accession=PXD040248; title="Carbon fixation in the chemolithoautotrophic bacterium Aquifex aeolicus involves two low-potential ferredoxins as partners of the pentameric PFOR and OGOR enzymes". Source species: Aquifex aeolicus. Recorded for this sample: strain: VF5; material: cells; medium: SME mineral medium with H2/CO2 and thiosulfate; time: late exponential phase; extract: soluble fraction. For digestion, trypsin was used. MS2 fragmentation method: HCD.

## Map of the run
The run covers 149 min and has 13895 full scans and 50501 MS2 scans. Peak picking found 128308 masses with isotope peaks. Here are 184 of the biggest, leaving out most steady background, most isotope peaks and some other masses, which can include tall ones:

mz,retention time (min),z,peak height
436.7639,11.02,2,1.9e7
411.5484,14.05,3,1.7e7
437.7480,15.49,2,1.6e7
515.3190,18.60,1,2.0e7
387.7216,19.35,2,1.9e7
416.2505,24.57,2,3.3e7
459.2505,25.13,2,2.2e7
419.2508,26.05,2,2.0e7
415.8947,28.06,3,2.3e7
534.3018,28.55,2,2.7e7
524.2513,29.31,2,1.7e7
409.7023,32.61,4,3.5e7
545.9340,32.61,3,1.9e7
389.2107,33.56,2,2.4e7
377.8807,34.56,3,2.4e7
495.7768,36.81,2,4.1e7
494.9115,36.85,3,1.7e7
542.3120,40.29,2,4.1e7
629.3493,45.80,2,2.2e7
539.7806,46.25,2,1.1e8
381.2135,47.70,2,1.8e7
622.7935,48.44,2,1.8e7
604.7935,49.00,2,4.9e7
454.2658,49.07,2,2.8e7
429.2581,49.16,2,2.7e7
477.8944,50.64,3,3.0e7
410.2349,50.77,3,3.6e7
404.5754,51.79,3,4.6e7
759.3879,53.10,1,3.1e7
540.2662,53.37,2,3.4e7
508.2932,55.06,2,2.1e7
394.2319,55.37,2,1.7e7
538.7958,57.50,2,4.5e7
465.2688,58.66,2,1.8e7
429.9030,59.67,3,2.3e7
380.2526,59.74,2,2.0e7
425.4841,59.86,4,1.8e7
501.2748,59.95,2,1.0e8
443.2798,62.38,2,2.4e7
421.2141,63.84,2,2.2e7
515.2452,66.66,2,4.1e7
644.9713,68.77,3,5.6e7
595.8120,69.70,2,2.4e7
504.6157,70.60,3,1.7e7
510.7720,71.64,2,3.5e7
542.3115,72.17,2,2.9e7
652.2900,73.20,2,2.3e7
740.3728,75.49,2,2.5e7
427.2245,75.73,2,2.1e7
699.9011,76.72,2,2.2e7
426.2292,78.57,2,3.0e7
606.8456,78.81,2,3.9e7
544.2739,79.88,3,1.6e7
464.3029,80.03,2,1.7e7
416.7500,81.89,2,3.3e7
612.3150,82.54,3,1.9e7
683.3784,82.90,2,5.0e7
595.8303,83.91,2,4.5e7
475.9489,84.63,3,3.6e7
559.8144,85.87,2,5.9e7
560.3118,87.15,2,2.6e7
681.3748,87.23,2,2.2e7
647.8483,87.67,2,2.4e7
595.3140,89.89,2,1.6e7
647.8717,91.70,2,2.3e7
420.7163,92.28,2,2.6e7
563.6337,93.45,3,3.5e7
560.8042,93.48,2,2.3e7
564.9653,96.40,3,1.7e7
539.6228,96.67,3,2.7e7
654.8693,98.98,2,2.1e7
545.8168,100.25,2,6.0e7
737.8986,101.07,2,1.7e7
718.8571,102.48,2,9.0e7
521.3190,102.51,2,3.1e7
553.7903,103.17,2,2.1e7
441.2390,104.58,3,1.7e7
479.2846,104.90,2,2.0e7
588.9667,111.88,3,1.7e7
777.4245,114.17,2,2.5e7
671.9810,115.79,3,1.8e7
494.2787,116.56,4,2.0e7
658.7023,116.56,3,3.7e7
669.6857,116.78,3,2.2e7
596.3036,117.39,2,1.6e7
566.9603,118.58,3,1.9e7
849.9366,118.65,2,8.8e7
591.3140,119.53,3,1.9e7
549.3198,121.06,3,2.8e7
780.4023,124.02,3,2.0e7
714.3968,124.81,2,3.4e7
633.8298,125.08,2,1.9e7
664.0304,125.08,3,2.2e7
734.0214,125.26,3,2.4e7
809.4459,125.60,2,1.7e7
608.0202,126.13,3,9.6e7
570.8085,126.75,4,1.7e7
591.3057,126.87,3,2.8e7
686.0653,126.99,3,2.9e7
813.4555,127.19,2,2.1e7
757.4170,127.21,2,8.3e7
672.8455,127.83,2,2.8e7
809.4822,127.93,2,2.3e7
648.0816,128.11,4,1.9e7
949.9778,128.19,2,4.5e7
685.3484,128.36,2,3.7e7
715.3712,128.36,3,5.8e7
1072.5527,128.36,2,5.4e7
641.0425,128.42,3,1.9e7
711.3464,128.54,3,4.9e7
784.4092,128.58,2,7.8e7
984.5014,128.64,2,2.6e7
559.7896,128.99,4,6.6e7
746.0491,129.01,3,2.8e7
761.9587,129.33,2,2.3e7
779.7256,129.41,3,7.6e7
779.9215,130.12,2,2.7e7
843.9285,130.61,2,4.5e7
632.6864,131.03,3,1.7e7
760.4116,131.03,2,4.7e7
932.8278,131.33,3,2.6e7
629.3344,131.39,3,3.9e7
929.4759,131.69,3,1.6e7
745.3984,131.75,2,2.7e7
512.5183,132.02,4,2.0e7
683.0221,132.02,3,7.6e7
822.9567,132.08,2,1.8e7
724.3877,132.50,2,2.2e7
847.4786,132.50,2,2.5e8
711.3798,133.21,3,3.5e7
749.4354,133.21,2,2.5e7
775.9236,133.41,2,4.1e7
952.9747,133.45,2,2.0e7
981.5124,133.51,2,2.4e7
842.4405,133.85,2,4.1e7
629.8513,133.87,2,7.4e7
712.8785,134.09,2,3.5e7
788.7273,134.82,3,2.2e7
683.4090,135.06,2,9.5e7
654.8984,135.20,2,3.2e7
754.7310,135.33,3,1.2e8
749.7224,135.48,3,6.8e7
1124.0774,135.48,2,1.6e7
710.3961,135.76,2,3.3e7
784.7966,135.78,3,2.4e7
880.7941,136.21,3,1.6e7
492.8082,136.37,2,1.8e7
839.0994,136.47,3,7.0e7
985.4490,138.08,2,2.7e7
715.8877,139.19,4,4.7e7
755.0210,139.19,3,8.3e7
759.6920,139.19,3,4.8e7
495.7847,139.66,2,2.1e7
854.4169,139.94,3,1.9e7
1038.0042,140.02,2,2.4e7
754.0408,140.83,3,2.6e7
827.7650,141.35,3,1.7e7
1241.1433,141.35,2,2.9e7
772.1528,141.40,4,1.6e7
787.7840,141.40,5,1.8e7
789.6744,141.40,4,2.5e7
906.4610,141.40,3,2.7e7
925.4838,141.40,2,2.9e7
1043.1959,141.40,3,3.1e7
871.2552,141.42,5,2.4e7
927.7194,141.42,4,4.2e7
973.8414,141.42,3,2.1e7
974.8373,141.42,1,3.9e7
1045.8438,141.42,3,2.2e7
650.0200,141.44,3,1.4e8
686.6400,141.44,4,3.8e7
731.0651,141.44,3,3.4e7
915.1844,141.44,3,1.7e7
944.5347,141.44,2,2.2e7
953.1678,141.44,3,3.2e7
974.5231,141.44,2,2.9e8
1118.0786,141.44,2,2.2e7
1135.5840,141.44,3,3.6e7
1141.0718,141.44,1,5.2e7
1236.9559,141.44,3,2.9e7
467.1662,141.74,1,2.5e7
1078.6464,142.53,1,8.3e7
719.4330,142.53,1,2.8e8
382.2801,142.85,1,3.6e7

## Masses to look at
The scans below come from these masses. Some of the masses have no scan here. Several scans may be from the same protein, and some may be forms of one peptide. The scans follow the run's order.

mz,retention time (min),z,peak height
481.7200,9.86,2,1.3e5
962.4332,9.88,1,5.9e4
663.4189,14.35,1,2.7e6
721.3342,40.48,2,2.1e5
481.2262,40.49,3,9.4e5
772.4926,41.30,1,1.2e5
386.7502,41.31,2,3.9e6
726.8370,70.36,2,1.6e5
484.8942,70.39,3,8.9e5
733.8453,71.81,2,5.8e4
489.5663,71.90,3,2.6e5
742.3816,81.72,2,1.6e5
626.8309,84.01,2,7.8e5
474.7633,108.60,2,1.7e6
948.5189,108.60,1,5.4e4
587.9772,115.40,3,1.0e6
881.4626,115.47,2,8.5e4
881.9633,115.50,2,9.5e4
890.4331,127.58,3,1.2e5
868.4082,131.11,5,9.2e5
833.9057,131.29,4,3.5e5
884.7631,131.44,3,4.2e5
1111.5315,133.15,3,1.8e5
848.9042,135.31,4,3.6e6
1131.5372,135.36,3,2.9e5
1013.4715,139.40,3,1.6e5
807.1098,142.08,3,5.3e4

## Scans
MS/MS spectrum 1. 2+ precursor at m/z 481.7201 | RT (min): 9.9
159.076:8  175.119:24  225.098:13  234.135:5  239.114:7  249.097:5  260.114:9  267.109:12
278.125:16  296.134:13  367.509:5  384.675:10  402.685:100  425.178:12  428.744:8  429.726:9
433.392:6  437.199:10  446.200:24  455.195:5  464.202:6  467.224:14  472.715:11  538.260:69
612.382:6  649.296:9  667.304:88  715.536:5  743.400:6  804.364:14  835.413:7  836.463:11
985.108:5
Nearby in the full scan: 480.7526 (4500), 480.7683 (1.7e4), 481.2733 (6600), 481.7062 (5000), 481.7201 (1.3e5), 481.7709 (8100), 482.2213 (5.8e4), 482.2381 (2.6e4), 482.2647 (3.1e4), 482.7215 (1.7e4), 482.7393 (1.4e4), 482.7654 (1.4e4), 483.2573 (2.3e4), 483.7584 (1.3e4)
Peptide matches:
1. ASHEAYER - very strong, 99%
Protein: tRNA-splicing ligase RtcB (rtcB, O66450)
Peak labels: [(159.076, "b2"), (175.119, "y1"), (225.098, "int SH"), (239.114, "int HE-CO"), (249.097, "int HE-H2O"), (267.109, "int HE"), (278.125, "b3-H2O"), (296.134, "b3"), (402.685, "y6 2+"), (425.178, "b4"), (437.199, "y7-H2O 2+"), (446.200, "y7 2+"), (467.224, "y3"), (472.715, "parent-H2O 2+"), (538.260, "y4"), (649.296, "y5-H2O"), (667.304, "y5"), (804.364, "y6")]

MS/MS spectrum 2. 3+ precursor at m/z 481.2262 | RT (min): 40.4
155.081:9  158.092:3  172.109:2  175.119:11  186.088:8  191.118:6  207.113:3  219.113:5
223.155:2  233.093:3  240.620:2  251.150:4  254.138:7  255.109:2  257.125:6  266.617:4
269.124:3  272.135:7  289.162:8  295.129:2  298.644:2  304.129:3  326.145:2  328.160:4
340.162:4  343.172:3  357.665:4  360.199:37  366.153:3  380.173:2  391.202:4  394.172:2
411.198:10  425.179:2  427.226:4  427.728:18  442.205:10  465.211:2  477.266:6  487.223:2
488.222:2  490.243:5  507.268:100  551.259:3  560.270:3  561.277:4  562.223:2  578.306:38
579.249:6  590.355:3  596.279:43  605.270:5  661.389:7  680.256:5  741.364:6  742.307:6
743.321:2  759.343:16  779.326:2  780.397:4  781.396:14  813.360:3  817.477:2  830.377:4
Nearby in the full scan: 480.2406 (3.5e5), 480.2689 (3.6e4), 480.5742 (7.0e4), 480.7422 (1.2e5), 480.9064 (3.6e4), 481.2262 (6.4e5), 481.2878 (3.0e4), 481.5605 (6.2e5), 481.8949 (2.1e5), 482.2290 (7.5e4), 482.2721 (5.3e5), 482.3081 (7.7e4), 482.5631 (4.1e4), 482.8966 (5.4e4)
Peptide matches:
1. GAMNAAANYAFANR - strong, 90%
Protein: a variant or close relative of tRNA-splicing ligase RtcB (rtcB, O66450)
Peak labels: [(158.092, "y1-NH3"), (175.119, "y1"), (186.088, "int NA"), (191.118, "int AF-CO"), (219.113, "int AF"), (254.138, "y4 2+"), (257.125, "int NAA"), (272.135, "y2-NH3"), (289.162, "y2"), (328.160, "int NAAA"), (343.172, "y3-NH3"), (360.199, "y3"), (490.243, "y4-NH3"), (507.268, "y4"), (561.277, "y5-NH3"), (578.306, "y5"), (741.364, "y6")]

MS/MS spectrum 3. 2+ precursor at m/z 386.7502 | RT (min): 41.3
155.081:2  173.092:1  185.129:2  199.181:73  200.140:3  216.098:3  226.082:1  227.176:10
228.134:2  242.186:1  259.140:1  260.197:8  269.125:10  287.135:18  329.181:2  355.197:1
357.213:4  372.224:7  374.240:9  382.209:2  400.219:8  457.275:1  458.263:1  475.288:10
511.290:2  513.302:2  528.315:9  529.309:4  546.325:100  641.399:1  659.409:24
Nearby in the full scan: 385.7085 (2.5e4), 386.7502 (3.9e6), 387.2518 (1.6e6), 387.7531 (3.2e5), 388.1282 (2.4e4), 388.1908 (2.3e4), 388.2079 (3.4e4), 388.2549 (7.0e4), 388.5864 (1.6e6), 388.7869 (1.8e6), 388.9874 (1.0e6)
Peptide matches:
1. LIATNLK - very strong, 99%
Protein: tRNA-splicing ligase RtcB (rtcB, O66450)
Peak labels: [(155.081, "int AT-H2O"), (173.092, "int AT"), (185.129, "int IA"), (199.181, "a2"), (200.140, "int NL-CO"), (216.098, "int TN"), (227.176, "b2"), (228.134, "int NL"), (242.186, "y2-H2O"), (260.197, "y2"), (269.125, "int ATN-H2O"), (287.135, "int ATN"), (329.181, "int TNL"), (357.213, "y3-NH3"), (374.240, "y3"), (400.219, "int IATN"), (457.275, "y4-H2O"), (458.263, "y4-NH3"), (475.288, "y4"), (513.302, "b5"), (528.315, "y5-H2O"), (546.325, "y5"), (641.399, "y6-H2O"), (659.409, "y6")]

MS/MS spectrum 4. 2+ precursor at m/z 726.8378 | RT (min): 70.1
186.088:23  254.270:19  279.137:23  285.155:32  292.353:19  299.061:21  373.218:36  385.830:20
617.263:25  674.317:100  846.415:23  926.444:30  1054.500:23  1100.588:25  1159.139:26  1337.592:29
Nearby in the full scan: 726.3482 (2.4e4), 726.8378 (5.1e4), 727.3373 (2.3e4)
Peptide matches:
1. GFGHQVC(cam)TDYLR - weak, 60%
2. another sequence or form - weak, 40%
Protein: tRNA-splicing ligase RtcB (rtcB, O66450), if the peptide is right
Peak labels: [(926.444, "y7"), (1054.500, "y8")]

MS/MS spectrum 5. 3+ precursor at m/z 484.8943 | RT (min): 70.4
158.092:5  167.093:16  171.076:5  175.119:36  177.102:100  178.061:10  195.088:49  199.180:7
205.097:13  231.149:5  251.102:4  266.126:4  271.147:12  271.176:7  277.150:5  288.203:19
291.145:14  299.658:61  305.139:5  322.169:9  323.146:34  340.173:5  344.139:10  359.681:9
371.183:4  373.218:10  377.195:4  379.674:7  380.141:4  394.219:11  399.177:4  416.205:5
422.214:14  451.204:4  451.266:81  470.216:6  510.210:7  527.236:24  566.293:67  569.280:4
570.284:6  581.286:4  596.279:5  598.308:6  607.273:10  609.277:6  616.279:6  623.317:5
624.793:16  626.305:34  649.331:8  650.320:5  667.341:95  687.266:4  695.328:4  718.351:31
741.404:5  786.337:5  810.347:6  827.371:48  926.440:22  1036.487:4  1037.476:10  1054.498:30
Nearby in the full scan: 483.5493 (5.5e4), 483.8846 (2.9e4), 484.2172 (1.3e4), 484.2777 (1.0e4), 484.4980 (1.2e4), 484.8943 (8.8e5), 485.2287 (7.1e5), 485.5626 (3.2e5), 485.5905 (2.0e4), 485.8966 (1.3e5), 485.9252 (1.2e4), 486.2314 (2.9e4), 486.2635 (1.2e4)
Peptide matches:
1. GFGHQVC(cam)TDYLR - very strong, 99%
Protein: tRNA-splicing ligase RtcB (rtcB, O66450)
Peak labels: [(158.092, "y1-NH3"), (167.093, "int GH-CO"), (175.119, "y1"), (177.102, "a2"), (195.088, "int GH"), (205.097, "b2"), (266.126, "int HQ"), (271.176, "y2-NH3"), (288.203, "y2"), (305.139, "b6-NH3 2+"), (323.146, "int GHQ"), (371.183, "a4"), (399.177, "b4"), (422.214, "int GHQV"), (451.266, "y3"), (470.216, "int FGHQ"), (510.210, "b5-NH3"), (527.236, "b5"), (566.293, "y4"), (596.279, "y9 2+"), (598.308, "a6"), (609.277, "b6-NH3"), (616.279, "y10-NH3 2+"), (624.793, "y10 2+"), (626.305, "b6"), (649.331, "y5-H2O"), (650.320, "y5-NH3"), (667.341, "y5"), (786.337, "b7"), (810.347, "y6-NH3"), (827.371, "y6"), (926.440, "y7"), (1036.487, "y8-H2O"), (1037.476, "y8-NH3"), (1054.498, "y8")]

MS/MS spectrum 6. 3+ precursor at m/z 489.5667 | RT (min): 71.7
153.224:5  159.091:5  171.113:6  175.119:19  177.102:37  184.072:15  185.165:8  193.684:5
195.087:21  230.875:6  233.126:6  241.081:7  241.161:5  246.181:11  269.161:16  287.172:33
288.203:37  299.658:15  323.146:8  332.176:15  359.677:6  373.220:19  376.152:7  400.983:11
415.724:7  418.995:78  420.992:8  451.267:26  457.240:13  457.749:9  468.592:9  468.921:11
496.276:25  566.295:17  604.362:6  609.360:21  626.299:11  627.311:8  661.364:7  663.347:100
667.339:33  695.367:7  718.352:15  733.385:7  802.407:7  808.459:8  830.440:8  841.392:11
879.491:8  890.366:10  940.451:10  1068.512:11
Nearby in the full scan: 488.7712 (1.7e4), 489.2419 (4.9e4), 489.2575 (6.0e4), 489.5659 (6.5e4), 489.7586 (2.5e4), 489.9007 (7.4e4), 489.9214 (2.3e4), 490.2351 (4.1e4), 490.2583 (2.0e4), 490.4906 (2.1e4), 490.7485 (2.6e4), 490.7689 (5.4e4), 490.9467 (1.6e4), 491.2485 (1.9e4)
Compared with scan 5, this peptide measures about 14.02 Da heavier. Shared peaks include scan 5's b6, y1, y2, y3, y4 and y5. Shifted by that mass: scan 5's y6 to 841.392, y7 to 940.451, y8 to 1068.512.
Peptide matches:
1. GFGHQVC(pam)TDYLR - strong, 90%
Protein: tRNA-splicing ligase RtcB (rtcB, O66450)
Peak labels: [(175.119, "y1"), (177.102, "a2"), (288.203, "y2"), (323.146, "int GHQ"), (451.267, "y3"), (566.295, "y4"), (626.299, "b6"), (667.339, "y5"), (841.392, "y6"), (940.451, "y7"), (1068.512, "y8")]

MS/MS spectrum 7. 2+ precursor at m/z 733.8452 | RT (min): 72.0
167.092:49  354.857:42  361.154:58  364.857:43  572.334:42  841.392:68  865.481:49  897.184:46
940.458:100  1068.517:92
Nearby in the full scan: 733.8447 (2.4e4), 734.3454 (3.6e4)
Peptide matches: no reliable match

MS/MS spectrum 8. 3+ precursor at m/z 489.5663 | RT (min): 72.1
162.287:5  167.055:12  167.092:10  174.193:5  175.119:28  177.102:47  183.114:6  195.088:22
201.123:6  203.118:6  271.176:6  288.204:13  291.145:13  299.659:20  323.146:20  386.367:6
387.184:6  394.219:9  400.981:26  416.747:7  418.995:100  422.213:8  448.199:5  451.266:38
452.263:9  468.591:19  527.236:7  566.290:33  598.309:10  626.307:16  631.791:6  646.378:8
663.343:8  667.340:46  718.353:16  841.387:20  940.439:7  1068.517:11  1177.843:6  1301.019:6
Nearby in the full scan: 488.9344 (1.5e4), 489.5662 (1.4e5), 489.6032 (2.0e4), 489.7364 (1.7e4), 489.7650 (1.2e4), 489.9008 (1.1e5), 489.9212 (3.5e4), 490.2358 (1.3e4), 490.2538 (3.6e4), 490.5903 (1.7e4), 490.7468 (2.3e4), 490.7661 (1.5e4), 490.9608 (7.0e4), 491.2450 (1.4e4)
Same precursor as scan 6 and at about the same time. The peaks in common include that scan's b6, y1, y2, y3, y4, y5, y6 and y8.
Peptide matches:
1. GFGHQVC(pam)TDYLR - strong, 90%
Protein: tRNA-splicing ligase RtcB (rtcB, O66450)
Peak labels: [(167.092, "int GH-CO"), (175.119, "y1"), (177.102, "a2"), (195.088, "int GH"), (271.176, "y2-NH3"), (288.204, "y2"), (323.146, "int GHQ"), (422.213, "int GHQV"), (451.266, "y3"), (527.236, "b5"), (566.290, "y4"), (598.309, "a6"), (626.307, "b6"), (631.791, "y10 2+"), (667.340, "y5"), (841.387, "y6"), (1068.517, "y8")]

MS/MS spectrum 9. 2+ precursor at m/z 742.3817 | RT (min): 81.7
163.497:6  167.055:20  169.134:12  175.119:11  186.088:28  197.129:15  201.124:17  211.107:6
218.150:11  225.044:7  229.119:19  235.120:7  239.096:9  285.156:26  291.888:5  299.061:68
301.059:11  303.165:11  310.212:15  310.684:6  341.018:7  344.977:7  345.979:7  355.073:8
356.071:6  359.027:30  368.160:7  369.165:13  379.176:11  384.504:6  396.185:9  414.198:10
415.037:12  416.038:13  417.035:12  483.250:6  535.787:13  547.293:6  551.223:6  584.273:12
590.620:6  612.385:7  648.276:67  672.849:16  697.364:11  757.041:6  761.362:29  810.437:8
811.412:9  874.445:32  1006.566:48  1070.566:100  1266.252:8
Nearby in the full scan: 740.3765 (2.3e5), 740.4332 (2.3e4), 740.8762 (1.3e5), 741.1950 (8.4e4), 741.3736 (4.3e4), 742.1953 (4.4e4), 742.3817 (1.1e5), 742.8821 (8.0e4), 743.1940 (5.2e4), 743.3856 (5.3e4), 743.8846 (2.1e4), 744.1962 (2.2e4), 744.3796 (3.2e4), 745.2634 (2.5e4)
Peptide matches:
1. EVGQPVIIPGDM(ox)GR - strong, 90%
Peak labels: [(175.119, "y1"), (201.124, "a2"), (211.107, "b2-H2O"), (229.119, "b2"), (285.156, "int VGQ"), (310.212, "int PVI"), (379.176, "y3"), (396.185, "b4-H2O"), (414.198, "b4"), (535.787, "y10 2+"), (551.223, "y5"), (648.276, "y6"), (697.364, "y7-CH4SO"), (761.362, "y7"), (874.445, "y8"), (1006.566, "y10-CH4SO"), (1070.566, "y10")]

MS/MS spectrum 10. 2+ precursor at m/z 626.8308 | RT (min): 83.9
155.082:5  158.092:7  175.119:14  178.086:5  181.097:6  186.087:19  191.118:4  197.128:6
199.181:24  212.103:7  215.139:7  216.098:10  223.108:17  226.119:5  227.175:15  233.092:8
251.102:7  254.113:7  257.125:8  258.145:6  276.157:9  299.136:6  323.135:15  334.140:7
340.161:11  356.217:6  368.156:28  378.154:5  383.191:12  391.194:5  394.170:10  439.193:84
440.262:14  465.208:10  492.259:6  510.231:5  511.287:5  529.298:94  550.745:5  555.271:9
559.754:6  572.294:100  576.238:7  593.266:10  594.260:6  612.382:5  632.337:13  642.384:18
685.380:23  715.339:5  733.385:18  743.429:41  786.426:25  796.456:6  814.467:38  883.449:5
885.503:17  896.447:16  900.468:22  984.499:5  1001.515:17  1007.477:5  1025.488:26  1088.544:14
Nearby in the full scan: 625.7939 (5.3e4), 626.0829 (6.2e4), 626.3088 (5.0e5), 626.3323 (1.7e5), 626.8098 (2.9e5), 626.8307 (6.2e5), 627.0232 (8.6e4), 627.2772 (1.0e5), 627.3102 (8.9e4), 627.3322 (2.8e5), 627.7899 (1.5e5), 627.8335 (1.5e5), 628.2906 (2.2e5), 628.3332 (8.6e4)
Peptide matches:
1. (pyro)-QAANAATLPGVEK - very strong, 99%
Protein: tRNA-splicing ligase RtcB (rtcB, O66450)
Peak labels: [(155.082, "a2"), (158.092, "int AN-CO"), (186.087, "int AN"), (197.128, "int TL-H2O"), (215.139, "int TL"), (226.119, "a3"), (254.113, "b3"), (257.125, "int AAN"), (258.145, "y2-H2O"), (276.157, "y2"), (340.161, "a4"), (368.156, "b4"), (383.191, "int PGVE"), (439.193, "b5"), (510.231, "b6"), (511.287, "y5-H2O"), (529.298, "y5"), (593.266, "b7-H2O"), (642.384, "y6"), (743.429, "y7"), (796.456, "y8-H2O"), (814.467, "y8"), (885.503, "y9"), (1088.544, "b12-H2O")]
Probably co-isolated: YSTNTLPNWR [z=2] - y1 175.119, b2 251.102, y4 572.294, y5 685.380, y6 786.426, y7 900.468, y8 1001.515

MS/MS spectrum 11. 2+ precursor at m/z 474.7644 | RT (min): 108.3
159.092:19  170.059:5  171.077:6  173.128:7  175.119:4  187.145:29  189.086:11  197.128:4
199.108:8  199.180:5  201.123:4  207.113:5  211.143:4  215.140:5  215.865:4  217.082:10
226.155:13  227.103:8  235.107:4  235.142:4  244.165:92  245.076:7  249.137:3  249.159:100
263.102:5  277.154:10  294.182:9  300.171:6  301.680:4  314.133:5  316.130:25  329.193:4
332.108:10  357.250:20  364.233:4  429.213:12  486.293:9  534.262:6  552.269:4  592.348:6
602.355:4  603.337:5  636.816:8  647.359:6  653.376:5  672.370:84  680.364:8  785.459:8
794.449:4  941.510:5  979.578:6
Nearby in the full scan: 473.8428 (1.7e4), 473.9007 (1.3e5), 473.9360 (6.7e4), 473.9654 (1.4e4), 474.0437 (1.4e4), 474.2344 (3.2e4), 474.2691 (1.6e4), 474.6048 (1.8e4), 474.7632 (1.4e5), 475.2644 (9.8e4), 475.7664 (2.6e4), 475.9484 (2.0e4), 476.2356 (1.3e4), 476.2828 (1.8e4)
Peptide matches:
1. YIWELPK - very strong, 99%
Protein: tRNA-splicing ligase RtcB (rtcB, O66450)
Peak labels: [(159.092, "immonium W"), (211.143, "int LP"), (226.155, "y2-H2O"), (244.165, "y2"), (249.159, "a2"), (277.154, "b2"), (300.171, "int IW"), (316.130, "int WE"), (357.250, "y3"), (429.213, "int IWE"), (486.293, "y4"), (672.370, "y5"), (785.459, "y6")]

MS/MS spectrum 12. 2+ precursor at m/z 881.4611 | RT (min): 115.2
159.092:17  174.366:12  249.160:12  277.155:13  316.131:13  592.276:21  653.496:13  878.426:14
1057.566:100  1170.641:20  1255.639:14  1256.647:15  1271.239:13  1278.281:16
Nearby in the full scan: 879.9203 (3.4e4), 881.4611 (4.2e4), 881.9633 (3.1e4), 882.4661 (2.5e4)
Relative to scan 11, this peptide measures about 813.39 Da heavier. Recurring here: scan 11's b2. Shifted by that mass: scan 11's y2 to 1057.566 (y9 here), y3 to 1170.641 (y10 here).
Peptide matches:
1. YIWELPKETIEGQR - weak, 60%
2. another sequence or form - weak, 40%
Protein: tRNA-splicing ligase RtcB (rtcB, O66450), if the peptide is right
Peak labels: [(159.092, "immonium W"), (249.160, "a2"), (277.155, "b2"), (316.131, "int WE"), (592.276, "b4"), (1057.566, "y9"), (1170.641, "y10"), (1256.647, "b10-NH3")]

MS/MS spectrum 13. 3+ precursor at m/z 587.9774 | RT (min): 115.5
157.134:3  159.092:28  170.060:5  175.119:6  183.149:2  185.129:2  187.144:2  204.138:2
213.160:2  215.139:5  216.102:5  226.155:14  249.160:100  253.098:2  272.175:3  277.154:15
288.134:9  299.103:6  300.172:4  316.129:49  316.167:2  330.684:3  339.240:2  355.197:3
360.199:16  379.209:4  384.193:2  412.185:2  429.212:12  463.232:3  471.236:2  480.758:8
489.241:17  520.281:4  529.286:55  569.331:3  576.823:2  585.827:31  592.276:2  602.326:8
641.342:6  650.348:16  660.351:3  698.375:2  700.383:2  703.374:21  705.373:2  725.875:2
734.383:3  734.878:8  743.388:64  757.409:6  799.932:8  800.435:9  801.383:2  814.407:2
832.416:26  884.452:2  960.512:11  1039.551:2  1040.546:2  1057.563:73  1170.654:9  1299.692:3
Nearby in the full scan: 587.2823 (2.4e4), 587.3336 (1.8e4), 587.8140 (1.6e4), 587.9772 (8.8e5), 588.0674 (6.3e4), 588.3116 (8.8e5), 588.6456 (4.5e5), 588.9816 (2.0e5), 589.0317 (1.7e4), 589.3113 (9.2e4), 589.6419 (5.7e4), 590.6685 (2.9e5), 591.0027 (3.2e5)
Compared with scan 11, this peptide measures about 813.40 Da heavier. The peaks in common include scan 11's b2. Shifted by that mass: scan 11's y2 to 1057.563 (y9 here), y3 to 1170.654 (y10 here), y4 to 1299.692 (y11 here).
Peptide matches:
1. YIWELPKETIEGQR - very strong, 99%
Protein: tRNA-splicing ligase RtcB (rtcB, O66450)
Peak labels: [(159.092, "immonium W"), (175.119, "y1"), (187.144, "int TI-CO"), (215.139, "int TI"), (226.155, "int PK"), (249.160, "a2"), (272.175, "int IW-CO"), (277.154, "b2"), (288.134, "int WE-CO"), (300.172, "int IW"), (316.129, "int WE"), (339.240, "int LPK"), (355.197, "int PKE"), (360.199, "y3"), (429.212, "int IWE"), (463.232, "b3"), (471.236, "y4-H2O"), (480.758, "y8 2+"), (489.241, "y4"), (520.281, "y9-H2O 2+"), (529.286, "y9 2+"), (569.331, "int PKETI"), (576.823, "y10-H2O 2+"), (585.827, "y10 2+"), (592.276, "b4"), (602.326, "y5"), (641.342, "y11-H2O 2+"), (650.348, "y11 2+"), (698.375, "int PKETIE"), (703.374, "y6"), (734.383, "y12-H2O 2+"), (734.878, "y12-NH3 2+"), (743.388, "y12 2+"), (799.932, "y13 2+"), (800.435, "y13 2+ isotope"), (814.407, "y7-H2O"), (832.416, "y7"), (960.512, "y8"), (1039.551, "y9-H2O"), (1040.546, "y9-NH3"), (1057.563, "y9"), (1170.654, "y10"), (1299.692, "y11")]

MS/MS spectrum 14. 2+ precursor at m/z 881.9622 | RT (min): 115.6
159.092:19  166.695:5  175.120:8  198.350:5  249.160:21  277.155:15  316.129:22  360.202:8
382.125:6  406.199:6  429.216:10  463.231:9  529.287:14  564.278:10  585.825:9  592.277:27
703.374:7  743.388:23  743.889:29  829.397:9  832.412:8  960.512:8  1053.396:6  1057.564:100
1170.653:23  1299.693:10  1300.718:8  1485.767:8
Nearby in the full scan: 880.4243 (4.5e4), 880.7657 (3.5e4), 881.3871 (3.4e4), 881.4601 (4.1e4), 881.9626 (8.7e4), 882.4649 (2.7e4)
Peptide matches:
1. YIWELPKETIEGQR selected as M+1 - very strong, 99%
Protein: tRNA-splicing ligase RtcB (rtcB, O66450)
Peak labels: [(159.092, "immonium W"), (175.120, "y1"), (249.160, "a2"), (277.155, "b2"), (316.129, "int WE"), (360.202, "y3"), (429.216, "int IWE"), (463.231, "b3"), (529.287, "y9 2+"), (564.278, "a4"), (585.825, "y10 2+"), (592.277, "b4"), (703.374, "y6"), (743.388, "y12 2+"), (743.889, "y12 2+ isotope"), (832.412, "y7"), (960.512, "y8"), (1057.564, "y9"), (1170.653, "y10"), (1299.693, "y11"), (1485.767, "y12")]

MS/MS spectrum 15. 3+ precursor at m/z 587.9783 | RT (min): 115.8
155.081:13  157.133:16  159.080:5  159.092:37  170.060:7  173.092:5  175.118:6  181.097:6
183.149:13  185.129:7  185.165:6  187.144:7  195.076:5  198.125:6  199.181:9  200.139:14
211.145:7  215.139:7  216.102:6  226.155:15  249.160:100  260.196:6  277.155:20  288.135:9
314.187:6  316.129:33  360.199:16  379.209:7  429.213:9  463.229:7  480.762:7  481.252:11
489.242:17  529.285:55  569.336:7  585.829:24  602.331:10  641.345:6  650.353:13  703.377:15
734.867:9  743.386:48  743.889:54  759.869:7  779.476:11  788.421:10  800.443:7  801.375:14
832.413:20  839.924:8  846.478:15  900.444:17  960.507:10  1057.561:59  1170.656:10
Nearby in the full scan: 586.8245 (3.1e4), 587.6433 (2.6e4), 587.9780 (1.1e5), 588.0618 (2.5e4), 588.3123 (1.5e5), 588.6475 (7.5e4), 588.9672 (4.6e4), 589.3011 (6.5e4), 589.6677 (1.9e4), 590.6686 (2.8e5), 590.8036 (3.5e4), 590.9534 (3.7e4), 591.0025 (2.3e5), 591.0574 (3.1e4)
Same precursor as scan 13 and at about the same time. The peaks in common include scan 13's y8, y8 2+, y9, y9 2+, y10, y10 2+, y11 2+ and y12 2+.
Peptide matches:
1. YIWELPKETIEGQR - very strong, 99%
Protein: tRNA-splicing ligase RtcB (rtcB, O66450)
Peak labels: [(159.092, "immonium W"), (175.118, "y1"), (183.149, "int LP-CO"), (187.144, "int TI-CO"), (211.145, "int LP"), (215.139, "int TI"), (226.155, "int PK"), (249.160, "a2"), (277.155, "b2"), (288.135, "int WE-CO"), (316.129, "int WE"), (360.199, "y3"), (429.213, "int IWE"), (463.229, "b3"), (480.762, "y8 2+"), (489.242, "y4"), (529.285, "y9 2+"), (585.829, "y10 2+"), (602.331, "y5"), (641.345, "y11-H2O 2+"), (650.353, "y11 2+"), (703.377, "y6"), (734.867, "y12-NH3 2+"), (743.386, "y12 2+"), (743.889, "y12 2+ isotope"), (832.413, "y7"), (960.507, "y8"), (1057.561, "y9"), (1170.656, "y10")]

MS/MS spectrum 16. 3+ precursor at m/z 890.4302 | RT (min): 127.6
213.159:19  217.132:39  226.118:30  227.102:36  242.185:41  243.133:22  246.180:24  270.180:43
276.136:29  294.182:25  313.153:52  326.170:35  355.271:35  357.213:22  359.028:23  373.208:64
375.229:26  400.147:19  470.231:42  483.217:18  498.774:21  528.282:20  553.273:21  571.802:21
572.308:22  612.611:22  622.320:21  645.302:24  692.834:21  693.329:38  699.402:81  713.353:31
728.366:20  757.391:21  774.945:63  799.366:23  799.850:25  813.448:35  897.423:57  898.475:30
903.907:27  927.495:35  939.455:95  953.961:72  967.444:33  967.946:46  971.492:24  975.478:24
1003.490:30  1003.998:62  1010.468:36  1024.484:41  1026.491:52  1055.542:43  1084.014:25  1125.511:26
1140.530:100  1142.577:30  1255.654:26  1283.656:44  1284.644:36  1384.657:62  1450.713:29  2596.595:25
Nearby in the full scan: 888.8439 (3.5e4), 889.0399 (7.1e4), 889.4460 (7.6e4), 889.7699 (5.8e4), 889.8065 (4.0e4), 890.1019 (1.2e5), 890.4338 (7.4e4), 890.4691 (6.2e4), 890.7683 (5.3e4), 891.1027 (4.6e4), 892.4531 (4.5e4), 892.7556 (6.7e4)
Peptide matches:
1. IKLPDPQ(deam)LAC(cam)M(ox)PFNSPEGQAYFK selected as M+1 - moderate, 75%
2. IKLPDPQLAC(cam)M(ox)PFNSPEGQAYFK selected as M+2 - very weak, 15%
Either deamidation, or the instrument picked a heavier isotope.
Protein: tRNA-splicing ligase RtcB (rtcB, O66450)
Peak labels, taking the likeliest candidate: [(242.185, "b2"), (294.182, "y2"), (326.170, "int LPD"), (355.271, "b3"), (470.231, "y8 2+"), (483.217, "int PEGQA"), (528.282, "y4"), (692.834, "y12 2+"), (713.353, "y6"), (939.455, "y8"), (1026.491, "y9"), (1140.530, "y10"), (1284.644, "b11"), (1384.657, "y12")]

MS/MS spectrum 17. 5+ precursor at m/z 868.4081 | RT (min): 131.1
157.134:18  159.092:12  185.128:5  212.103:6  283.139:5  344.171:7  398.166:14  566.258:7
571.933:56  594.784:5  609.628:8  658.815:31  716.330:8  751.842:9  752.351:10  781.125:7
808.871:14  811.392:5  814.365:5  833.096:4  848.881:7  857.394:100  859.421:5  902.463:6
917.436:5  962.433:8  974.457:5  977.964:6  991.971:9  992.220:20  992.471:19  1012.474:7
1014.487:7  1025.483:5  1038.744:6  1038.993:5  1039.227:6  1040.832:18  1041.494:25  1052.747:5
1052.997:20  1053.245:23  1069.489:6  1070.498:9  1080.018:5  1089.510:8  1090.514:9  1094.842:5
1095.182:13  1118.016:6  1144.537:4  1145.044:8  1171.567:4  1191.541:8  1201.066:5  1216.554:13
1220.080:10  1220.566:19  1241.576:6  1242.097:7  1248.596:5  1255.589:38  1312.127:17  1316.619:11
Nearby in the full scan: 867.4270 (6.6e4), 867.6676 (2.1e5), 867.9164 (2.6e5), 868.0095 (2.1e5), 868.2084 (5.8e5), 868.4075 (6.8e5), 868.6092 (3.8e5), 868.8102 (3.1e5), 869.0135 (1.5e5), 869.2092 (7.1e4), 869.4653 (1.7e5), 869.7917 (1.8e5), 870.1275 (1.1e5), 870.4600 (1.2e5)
Peptide matches:
1. GAGWAVEHGFGFPEDLQHIEGFGALPNADPEKASHEAYER selected as M+2 - strong, 90%
Protein: tRNA-splicing ligase RtcB (rtcB, O66450)
Peak labels: [(157.134, "int AL-CO"), (159.092, "immonium W"), (185.128, "int AL"), (212.103, "int PN"), (283.139, "int PNA"), (398.166, "int PNAD"), (571.933, "y15 3+"), (609.628, "y16 3+"), (658.815, "y11 2+"), (716.330, "y12 2+"), (751.842, "y13 2+"), (808.871, "y14 2+"), (848.881, "y15-NH3 2+"), (857.394, "y15 2+"), (962.433, "y8"), (977.964, "y18 2+"), (1012.474, "b10"), (1040.832, "y28 3+"), (1041.494, "a11"), (1069.489, "b11"), (1070.498, "b11 isotope"), (1080.018, "y20 2+"), (1089.510, "b20 2+"), (1090.514, "y9"), (1118.016, "b21 2+"), (1144.537, "y21 2+"), (1145.044, "y21 2+ isotope"), (1191.541, "b22 2+"), (1201.066, "y22 2+"), (1216.554, "b12"), (1220.080, "b23 2+"), (1255.589, "b24 2+"), (1312.127, "b25 2+"), (1316.619, "y11")]

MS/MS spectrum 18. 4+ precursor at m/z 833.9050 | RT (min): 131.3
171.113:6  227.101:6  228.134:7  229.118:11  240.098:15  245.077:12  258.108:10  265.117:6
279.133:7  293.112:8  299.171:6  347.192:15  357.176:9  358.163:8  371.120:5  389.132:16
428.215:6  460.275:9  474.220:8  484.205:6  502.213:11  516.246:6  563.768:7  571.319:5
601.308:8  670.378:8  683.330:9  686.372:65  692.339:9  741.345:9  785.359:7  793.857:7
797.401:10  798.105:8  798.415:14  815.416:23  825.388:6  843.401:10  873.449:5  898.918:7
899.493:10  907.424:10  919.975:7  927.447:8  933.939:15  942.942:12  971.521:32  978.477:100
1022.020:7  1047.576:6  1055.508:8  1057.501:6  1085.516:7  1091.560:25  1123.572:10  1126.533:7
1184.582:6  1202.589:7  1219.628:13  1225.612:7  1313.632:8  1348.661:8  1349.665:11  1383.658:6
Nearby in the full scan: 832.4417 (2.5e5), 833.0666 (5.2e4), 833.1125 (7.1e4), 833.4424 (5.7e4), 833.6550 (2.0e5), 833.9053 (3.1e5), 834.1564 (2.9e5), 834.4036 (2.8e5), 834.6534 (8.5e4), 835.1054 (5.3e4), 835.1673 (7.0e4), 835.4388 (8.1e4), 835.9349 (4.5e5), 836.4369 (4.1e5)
Peptide matches:
1. GSDELGTVGSGNHFVEVQAVEQIYEPEIAEK selected as M+1 - strong, 90%
Protein: tRNA-splicing ligase RtcB (rtcB, O66450)
Peak labels: [(171.113, "int LG"), (227.101, "int EP"), (228.134, "int VQ"), (229.118, "int VE"), (240.098, "int EQ-H2O"), (245.077, "int DE"), (258.108, "int EQ"), (265.117, "int YE-CO"), (293.112, "int YE"), (299.171, "int VQA"), (347.192, "y3"), (357.176, "int EVQ"), (358.163, "int DEL"), (371.120, "b4-H2O"), (389.132, "b4"), (428.215, "int EVQA"), (460.275, "y4"), (474.220, "a5"), (484.205, "b5-H2O"), (502.213, "b5"), (601.308, "y10-H2O 2+"), (686.372, "y6"), (741.345, "b8-H2O"), (793.857, "b16 2+"), (797.401, "y7-H2O"), (815.416, "y7"), (843.401, "b17 2+"), (873.449, "y15 2+"), (898.918, "b18-NH3 2+"), (907.424, "b18 2+"), (933.939, "b19-H2O 2+"), (942.942, "b19 2+"), (978.477, "y8"), (1091.560, "y9"), (1202.589, "y10-NH3"), (1219.628, "y10"), (1348.661, "y11"), (1349.665, "y11 isotope")]

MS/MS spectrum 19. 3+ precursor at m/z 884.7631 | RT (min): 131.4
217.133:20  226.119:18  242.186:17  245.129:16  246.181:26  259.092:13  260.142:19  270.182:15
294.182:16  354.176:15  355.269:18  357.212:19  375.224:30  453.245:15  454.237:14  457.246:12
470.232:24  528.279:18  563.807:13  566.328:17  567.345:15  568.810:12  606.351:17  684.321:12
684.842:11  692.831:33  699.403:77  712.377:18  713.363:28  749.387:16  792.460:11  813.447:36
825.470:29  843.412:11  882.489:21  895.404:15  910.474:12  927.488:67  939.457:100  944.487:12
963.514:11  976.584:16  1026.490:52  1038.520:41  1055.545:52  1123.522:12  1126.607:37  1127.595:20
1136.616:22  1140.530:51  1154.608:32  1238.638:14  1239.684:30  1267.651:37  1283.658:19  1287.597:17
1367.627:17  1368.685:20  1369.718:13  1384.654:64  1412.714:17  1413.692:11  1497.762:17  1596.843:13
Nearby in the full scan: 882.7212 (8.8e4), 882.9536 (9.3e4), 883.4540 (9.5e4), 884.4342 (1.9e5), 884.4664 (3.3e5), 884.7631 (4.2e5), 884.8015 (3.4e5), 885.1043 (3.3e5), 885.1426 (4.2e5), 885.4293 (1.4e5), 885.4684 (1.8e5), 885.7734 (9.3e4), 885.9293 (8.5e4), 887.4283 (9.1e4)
Peptide matches:
1. IKLPDPQLAC(cam)MPFNSPEGQAYFK selected as M+1 - strong, 90%
Protein: tRNA-splicing ligase RtcB (rtcB, O66450)
Peak labels: [(242.186, "b2"), (294.182, "y2"), (355.269, "b3"), (457.246, "y3"), (470.232, "y8 2+"), (528.279, "y4"), (567.345, "b5"), (568.810, "b10 2+"), (684.321, "y12-NH3 2+"), (692.831, "y12 2+"), (713.363, "y6"), (792.460, "b7"), (939.457, "y8"), (976.584, "b9"), (1026.490, "y9"), (1136.616, "b10"), (1140.530, "y10"), (1267.651, "b11"), (1287.597, "y11"), (1367.627, "y12-NH3"), (1384.654, "y12")]

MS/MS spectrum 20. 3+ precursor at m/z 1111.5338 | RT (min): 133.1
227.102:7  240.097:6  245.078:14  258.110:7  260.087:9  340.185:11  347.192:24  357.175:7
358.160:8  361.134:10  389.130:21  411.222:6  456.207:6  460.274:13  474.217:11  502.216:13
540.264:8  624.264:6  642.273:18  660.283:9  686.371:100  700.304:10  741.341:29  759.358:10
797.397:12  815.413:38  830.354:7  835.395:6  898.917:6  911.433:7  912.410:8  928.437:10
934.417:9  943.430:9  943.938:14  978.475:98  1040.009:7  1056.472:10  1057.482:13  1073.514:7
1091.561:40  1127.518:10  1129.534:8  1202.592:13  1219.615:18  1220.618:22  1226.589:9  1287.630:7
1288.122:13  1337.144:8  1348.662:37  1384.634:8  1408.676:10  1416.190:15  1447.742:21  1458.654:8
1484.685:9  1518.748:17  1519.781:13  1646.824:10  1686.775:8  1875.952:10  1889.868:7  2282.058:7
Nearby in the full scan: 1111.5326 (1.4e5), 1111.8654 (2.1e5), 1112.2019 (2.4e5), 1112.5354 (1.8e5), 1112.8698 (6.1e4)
Peptide matches:
1. GSDELGTVGSGN(deam)HFVEVQAVEQIYEPEIAEK - strong, 90%
Protein: tRNA-splicing ligase RtcB (rtcB, O66450)
Peak labels: [(227.102, "int EP"), (240.097, "int EQ-H2O"), (245.078, "int DE"), (258.110, "int EQ"), (260.087, "b3"), (340.185, "int PEI"), (347.192, "y3"), (357.175, "int EVQ"), (358.160, "int DEL"), (361.134, "a4"), (389.130, "b4"), (411.222, "int PEIA"), (460.274, "y4"), (474.217, "a5"), (502.216, "b5"), (540.264, "int PEIAE"), (642.273, "b7-H2O"), (660.283, "b7"), (686.371, "y6"), (741.341, "b8-H2O"), (759.358, "b8"), (797.397, "y7-H2O"), (815.413, "y7"), (898.917, "b18-H2O 2+"), (934.417, "b19-H2O 2+"), (943.430, "b19 2+"), (943.938, "b19 2+ isotope"), (978.475, "y8"), (1057.482, "b21 2+"), (1091.561, "y9"), (1202.592, "y10-NH3"), (1219.615, "y10"), (1220.618, "y10 isotope"), (1287.630, "y23 2+"), (1288.122, "y23 2+ isotope"), (1337.144, "y24 2+"), (1348.662, "y11"), (1416.190, "y26 2+"), (1447.742, "y12"), (1458.654, "b15"), (1484.685, "b28-H2O 2+"), (1646.824, "y14"), (1686.775, "b17")]

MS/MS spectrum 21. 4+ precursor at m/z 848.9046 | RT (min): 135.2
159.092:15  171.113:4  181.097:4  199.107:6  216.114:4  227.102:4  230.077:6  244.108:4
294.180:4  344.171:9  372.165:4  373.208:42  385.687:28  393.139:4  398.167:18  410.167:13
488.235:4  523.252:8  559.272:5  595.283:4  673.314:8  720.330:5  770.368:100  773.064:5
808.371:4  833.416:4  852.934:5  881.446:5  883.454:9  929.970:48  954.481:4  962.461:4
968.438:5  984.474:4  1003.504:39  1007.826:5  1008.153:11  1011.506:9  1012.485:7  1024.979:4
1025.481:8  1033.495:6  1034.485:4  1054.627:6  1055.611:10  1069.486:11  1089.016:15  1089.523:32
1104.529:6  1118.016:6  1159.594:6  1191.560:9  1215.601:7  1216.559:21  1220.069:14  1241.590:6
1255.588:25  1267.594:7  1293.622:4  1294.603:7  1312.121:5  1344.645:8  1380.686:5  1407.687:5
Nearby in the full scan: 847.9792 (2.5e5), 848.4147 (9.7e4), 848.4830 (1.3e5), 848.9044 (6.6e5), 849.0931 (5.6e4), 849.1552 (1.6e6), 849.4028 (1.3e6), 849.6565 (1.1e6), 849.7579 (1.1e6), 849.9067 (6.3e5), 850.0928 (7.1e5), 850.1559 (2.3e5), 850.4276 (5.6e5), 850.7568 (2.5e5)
Peptide matches:
1. GAGWAVEHGFGFPEDLQHIEGFGALPNADPEK - very strong, 99%
Protein: tRNA-splicing ligase RtcB (rtcB, O66450)
Peak labels: [(159.092, "immonium W"), (171.113, "int AV"), (199.107, "int PE-CO"), (216.114, "int GW-CO"), (227.102, "int PE"), (244.108, "int GW"), (344.171, "a4"), (372.165, "b4"), (373.208, "y3"), (385.687, "y7 2+"), (398.167, "int PNAD"), (488.235, "y4"), (559.272, "y5"), (673.314, "y6"), (720.330, "int PEDLQH"), (770.368, "y7"), (808.371, "b8"), (852.934, "y16-H2O 2+"), (883.454, "y8"), (954.481, "y9"), (968.438, "b18 2+"), (1007.826, "y28 3+"), (1008.153, "y28 3+ isotope"), (1011.506, "y10"), (1024.979, "b19 2+"), (1025.481, "b19 2+ isotope"), (1069.486, "b11"), (1089.016, "y20 2+"), (1089.523, "y20 2+ isotope"), (1118.016, "b21 2+"), (1191.560, "b22 2+"), (1215.601, "y12"), (1216.559, "b12"), (1220.069, "b23 2+"), (1255.588, "b24 2+"), (1312.121, "b25 2+"), (1344.645, "y13")]
Probably co-isolated: DNPTIFPGPQVLYAWNEEAKEK [z=3] - b2 230.077, y8 1033.495, y9 1104.529, y10 1267.594, y11 1380.686

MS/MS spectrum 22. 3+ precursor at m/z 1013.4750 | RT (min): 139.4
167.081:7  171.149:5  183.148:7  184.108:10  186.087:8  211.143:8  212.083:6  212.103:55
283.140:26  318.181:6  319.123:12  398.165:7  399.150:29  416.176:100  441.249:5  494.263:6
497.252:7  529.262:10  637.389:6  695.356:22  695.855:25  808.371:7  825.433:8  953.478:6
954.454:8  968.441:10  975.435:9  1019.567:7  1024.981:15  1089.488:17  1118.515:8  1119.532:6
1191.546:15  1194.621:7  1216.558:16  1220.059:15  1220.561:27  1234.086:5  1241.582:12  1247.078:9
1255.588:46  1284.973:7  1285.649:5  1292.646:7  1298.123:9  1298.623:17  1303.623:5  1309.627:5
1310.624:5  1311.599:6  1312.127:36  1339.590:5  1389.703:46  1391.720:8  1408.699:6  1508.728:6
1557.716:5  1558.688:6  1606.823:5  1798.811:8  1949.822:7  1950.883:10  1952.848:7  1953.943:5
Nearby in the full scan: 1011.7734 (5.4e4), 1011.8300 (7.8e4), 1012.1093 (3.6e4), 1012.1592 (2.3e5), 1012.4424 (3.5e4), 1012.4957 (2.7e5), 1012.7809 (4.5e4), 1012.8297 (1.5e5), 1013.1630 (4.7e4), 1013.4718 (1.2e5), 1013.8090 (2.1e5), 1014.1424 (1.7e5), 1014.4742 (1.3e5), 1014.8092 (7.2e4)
Relative to scan 21, this peptide measures about 354.19 Da lighter. The peaks in common include scan 21's b8, b12, b18 2+, b19 2+, b22 2+, b23 2+, b24 2+ and b25 2+. Shifted by that mass: scan 21's y6 to 319.123 (y3 here), y7 to 416.176 (y4 here), y8 to 529.262 (y5 here).
Peptide matches:
1. GAGWAVEHGFGFPEDLQHIEGFGALPNAD - strong, 90%
Protein: tRNA-splicing ligase RtcB (rtcB, O66450)
Peak labels: [(183.148, "int LP-CO"), (184.108, "int PN-CO"), (186.087, "b3"), (211.143, "int LP"), (212.103, "int PN"), (283.140, "int PNA"), (319.123, "y3"), (398.165, "y4-H2O"), (399.150, "y4-NH3"), (416.176, "y4"), (529.262, "y5"), (808.371, "b8"), (968.441, "b18 2+"), (1024.981, "b19 2+"), (1089.488, "b20 2+"), (1191.546, "b22 2+"), (1216.558, "b12"), (1220.059, "b23 2+"), (1220.561, "b23 2+ isotope"), (1247.078, "b24-NH3 2+"), (1255.588, "b24 2+"), (1298.623, "y24 2+"), (1303.623, "b25-NH3 2+"), (1312.127, "b25 2+"), (1798.811, "b17")]

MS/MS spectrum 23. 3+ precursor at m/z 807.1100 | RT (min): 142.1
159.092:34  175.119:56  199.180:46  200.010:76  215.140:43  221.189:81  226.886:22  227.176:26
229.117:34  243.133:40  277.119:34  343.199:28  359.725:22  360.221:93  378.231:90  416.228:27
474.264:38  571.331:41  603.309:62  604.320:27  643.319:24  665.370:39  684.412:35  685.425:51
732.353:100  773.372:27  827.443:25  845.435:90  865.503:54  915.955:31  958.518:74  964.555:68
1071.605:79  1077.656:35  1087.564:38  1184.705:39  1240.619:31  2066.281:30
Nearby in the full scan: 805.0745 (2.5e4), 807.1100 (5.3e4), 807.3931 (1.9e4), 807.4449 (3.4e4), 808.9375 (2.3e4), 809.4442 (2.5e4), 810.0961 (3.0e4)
Peptide matches:
1. VPVILYLSDALFELLEEDALR selected as M+1 - very strong, 99%
Protein: tRNA-splicing ligase RtcB (rtcB, O66450)
Peak labels: [(175.119, "y1"), (474.264, "y4"), (603.309, "y5"), (685.425, "b6"), (732.353, "y6"), (845.435, "y7"), (958.518, "y8"), (1071.605, "b10"), (1087.564, "y9"), (1184.705, "b11")]

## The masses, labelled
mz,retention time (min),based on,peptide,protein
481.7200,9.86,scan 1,ASHEAYER,rtcB
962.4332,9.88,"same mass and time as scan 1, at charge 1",ASHEAYER,rtcB
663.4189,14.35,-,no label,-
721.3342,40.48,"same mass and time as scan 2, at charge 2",GAMNAAANYAFANR,a variant or close relative of rtcB
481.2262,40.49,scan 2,GAMNAAANYAFANR,a variant or close relative of rtcB
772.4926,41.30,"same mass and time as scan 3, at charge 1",LIATNLK,rtcB
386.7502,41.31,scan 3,LIATNLK,rtcB
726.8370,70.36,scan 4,GFGHQVC(cam)TDYLR (uncertain),"rtcB, if the peptide is right"
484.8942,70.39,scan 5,GFGHQVC(cam)TDYLR,rtcB
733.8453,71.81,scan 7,no label,-
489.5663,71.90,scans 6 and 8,GFGHQVC(pam)TDYLR,rtcB
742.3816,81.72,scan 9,EVGQPVIIPGDM(ox)GR,-
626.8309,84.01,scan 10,(pyro)-QAANAATLPGVEK,rtcB
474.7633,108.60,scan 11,YIWELPK,rtcB
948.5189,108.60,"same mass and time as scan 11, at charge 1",YIWELPK,rtcB
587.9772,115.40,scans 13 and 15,YIWELPKETIEGQR,rtcB
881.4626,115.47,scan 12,YIWELPKETIEGQR (uncertain),"rtcB, if the peptide is right"
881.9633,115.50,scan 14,YIWELPKETIEGQR selected as M+1,rtcB
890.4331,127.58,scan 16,IKLPDPQ(deam)LAC(cam)M(ox)PFNSPEGQAYFK selected as M+1 (uncertain),rtcB
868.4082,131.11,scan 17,GAGWAVEHGFGFPEDLQHIEGFGALPNADPEKASHEAYER selected as M+2,rtcB
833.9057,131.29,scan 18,GSDELGTVGSGNHFVEVQAVEQIYEPEIAEK selected as M+1,rtcB
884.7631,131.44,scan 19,IKLPDPQLAC(cam)MPFNSPEGQAYFK selected as M+1,rtcB
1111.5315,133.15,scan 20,GSDELGTVGSGN(deam)HFVEVQAVEQIYEPEIAEK,rtcB
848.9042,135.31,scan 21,GAGWAVEHGFGFPEDLQHIEGFGALPNADPEK,rtcB
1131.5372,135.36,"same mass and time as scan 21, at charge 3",GAGWAVEHGFGFPEDLQHIEGFGALPNADPEK,rtcB
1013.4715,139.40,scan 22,GAGWAVEHGFGFPEDLQHIEGFGALPNAD,rtcB
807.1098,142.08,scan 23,VPVILYLSDALFELLEEDALR selected as M+1,rtcB

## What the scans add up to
- Scans 1, 2, 3, 5, 6, 8, 10, 11, 13, 14, 15, 16, 17, 18, 19, 20, 21, 22 and 23: 13 peptides of tRNA-splicing ligase RtcB (rtcB, O66450) or of its close relatives. Scans 4 and 12 may belong here too.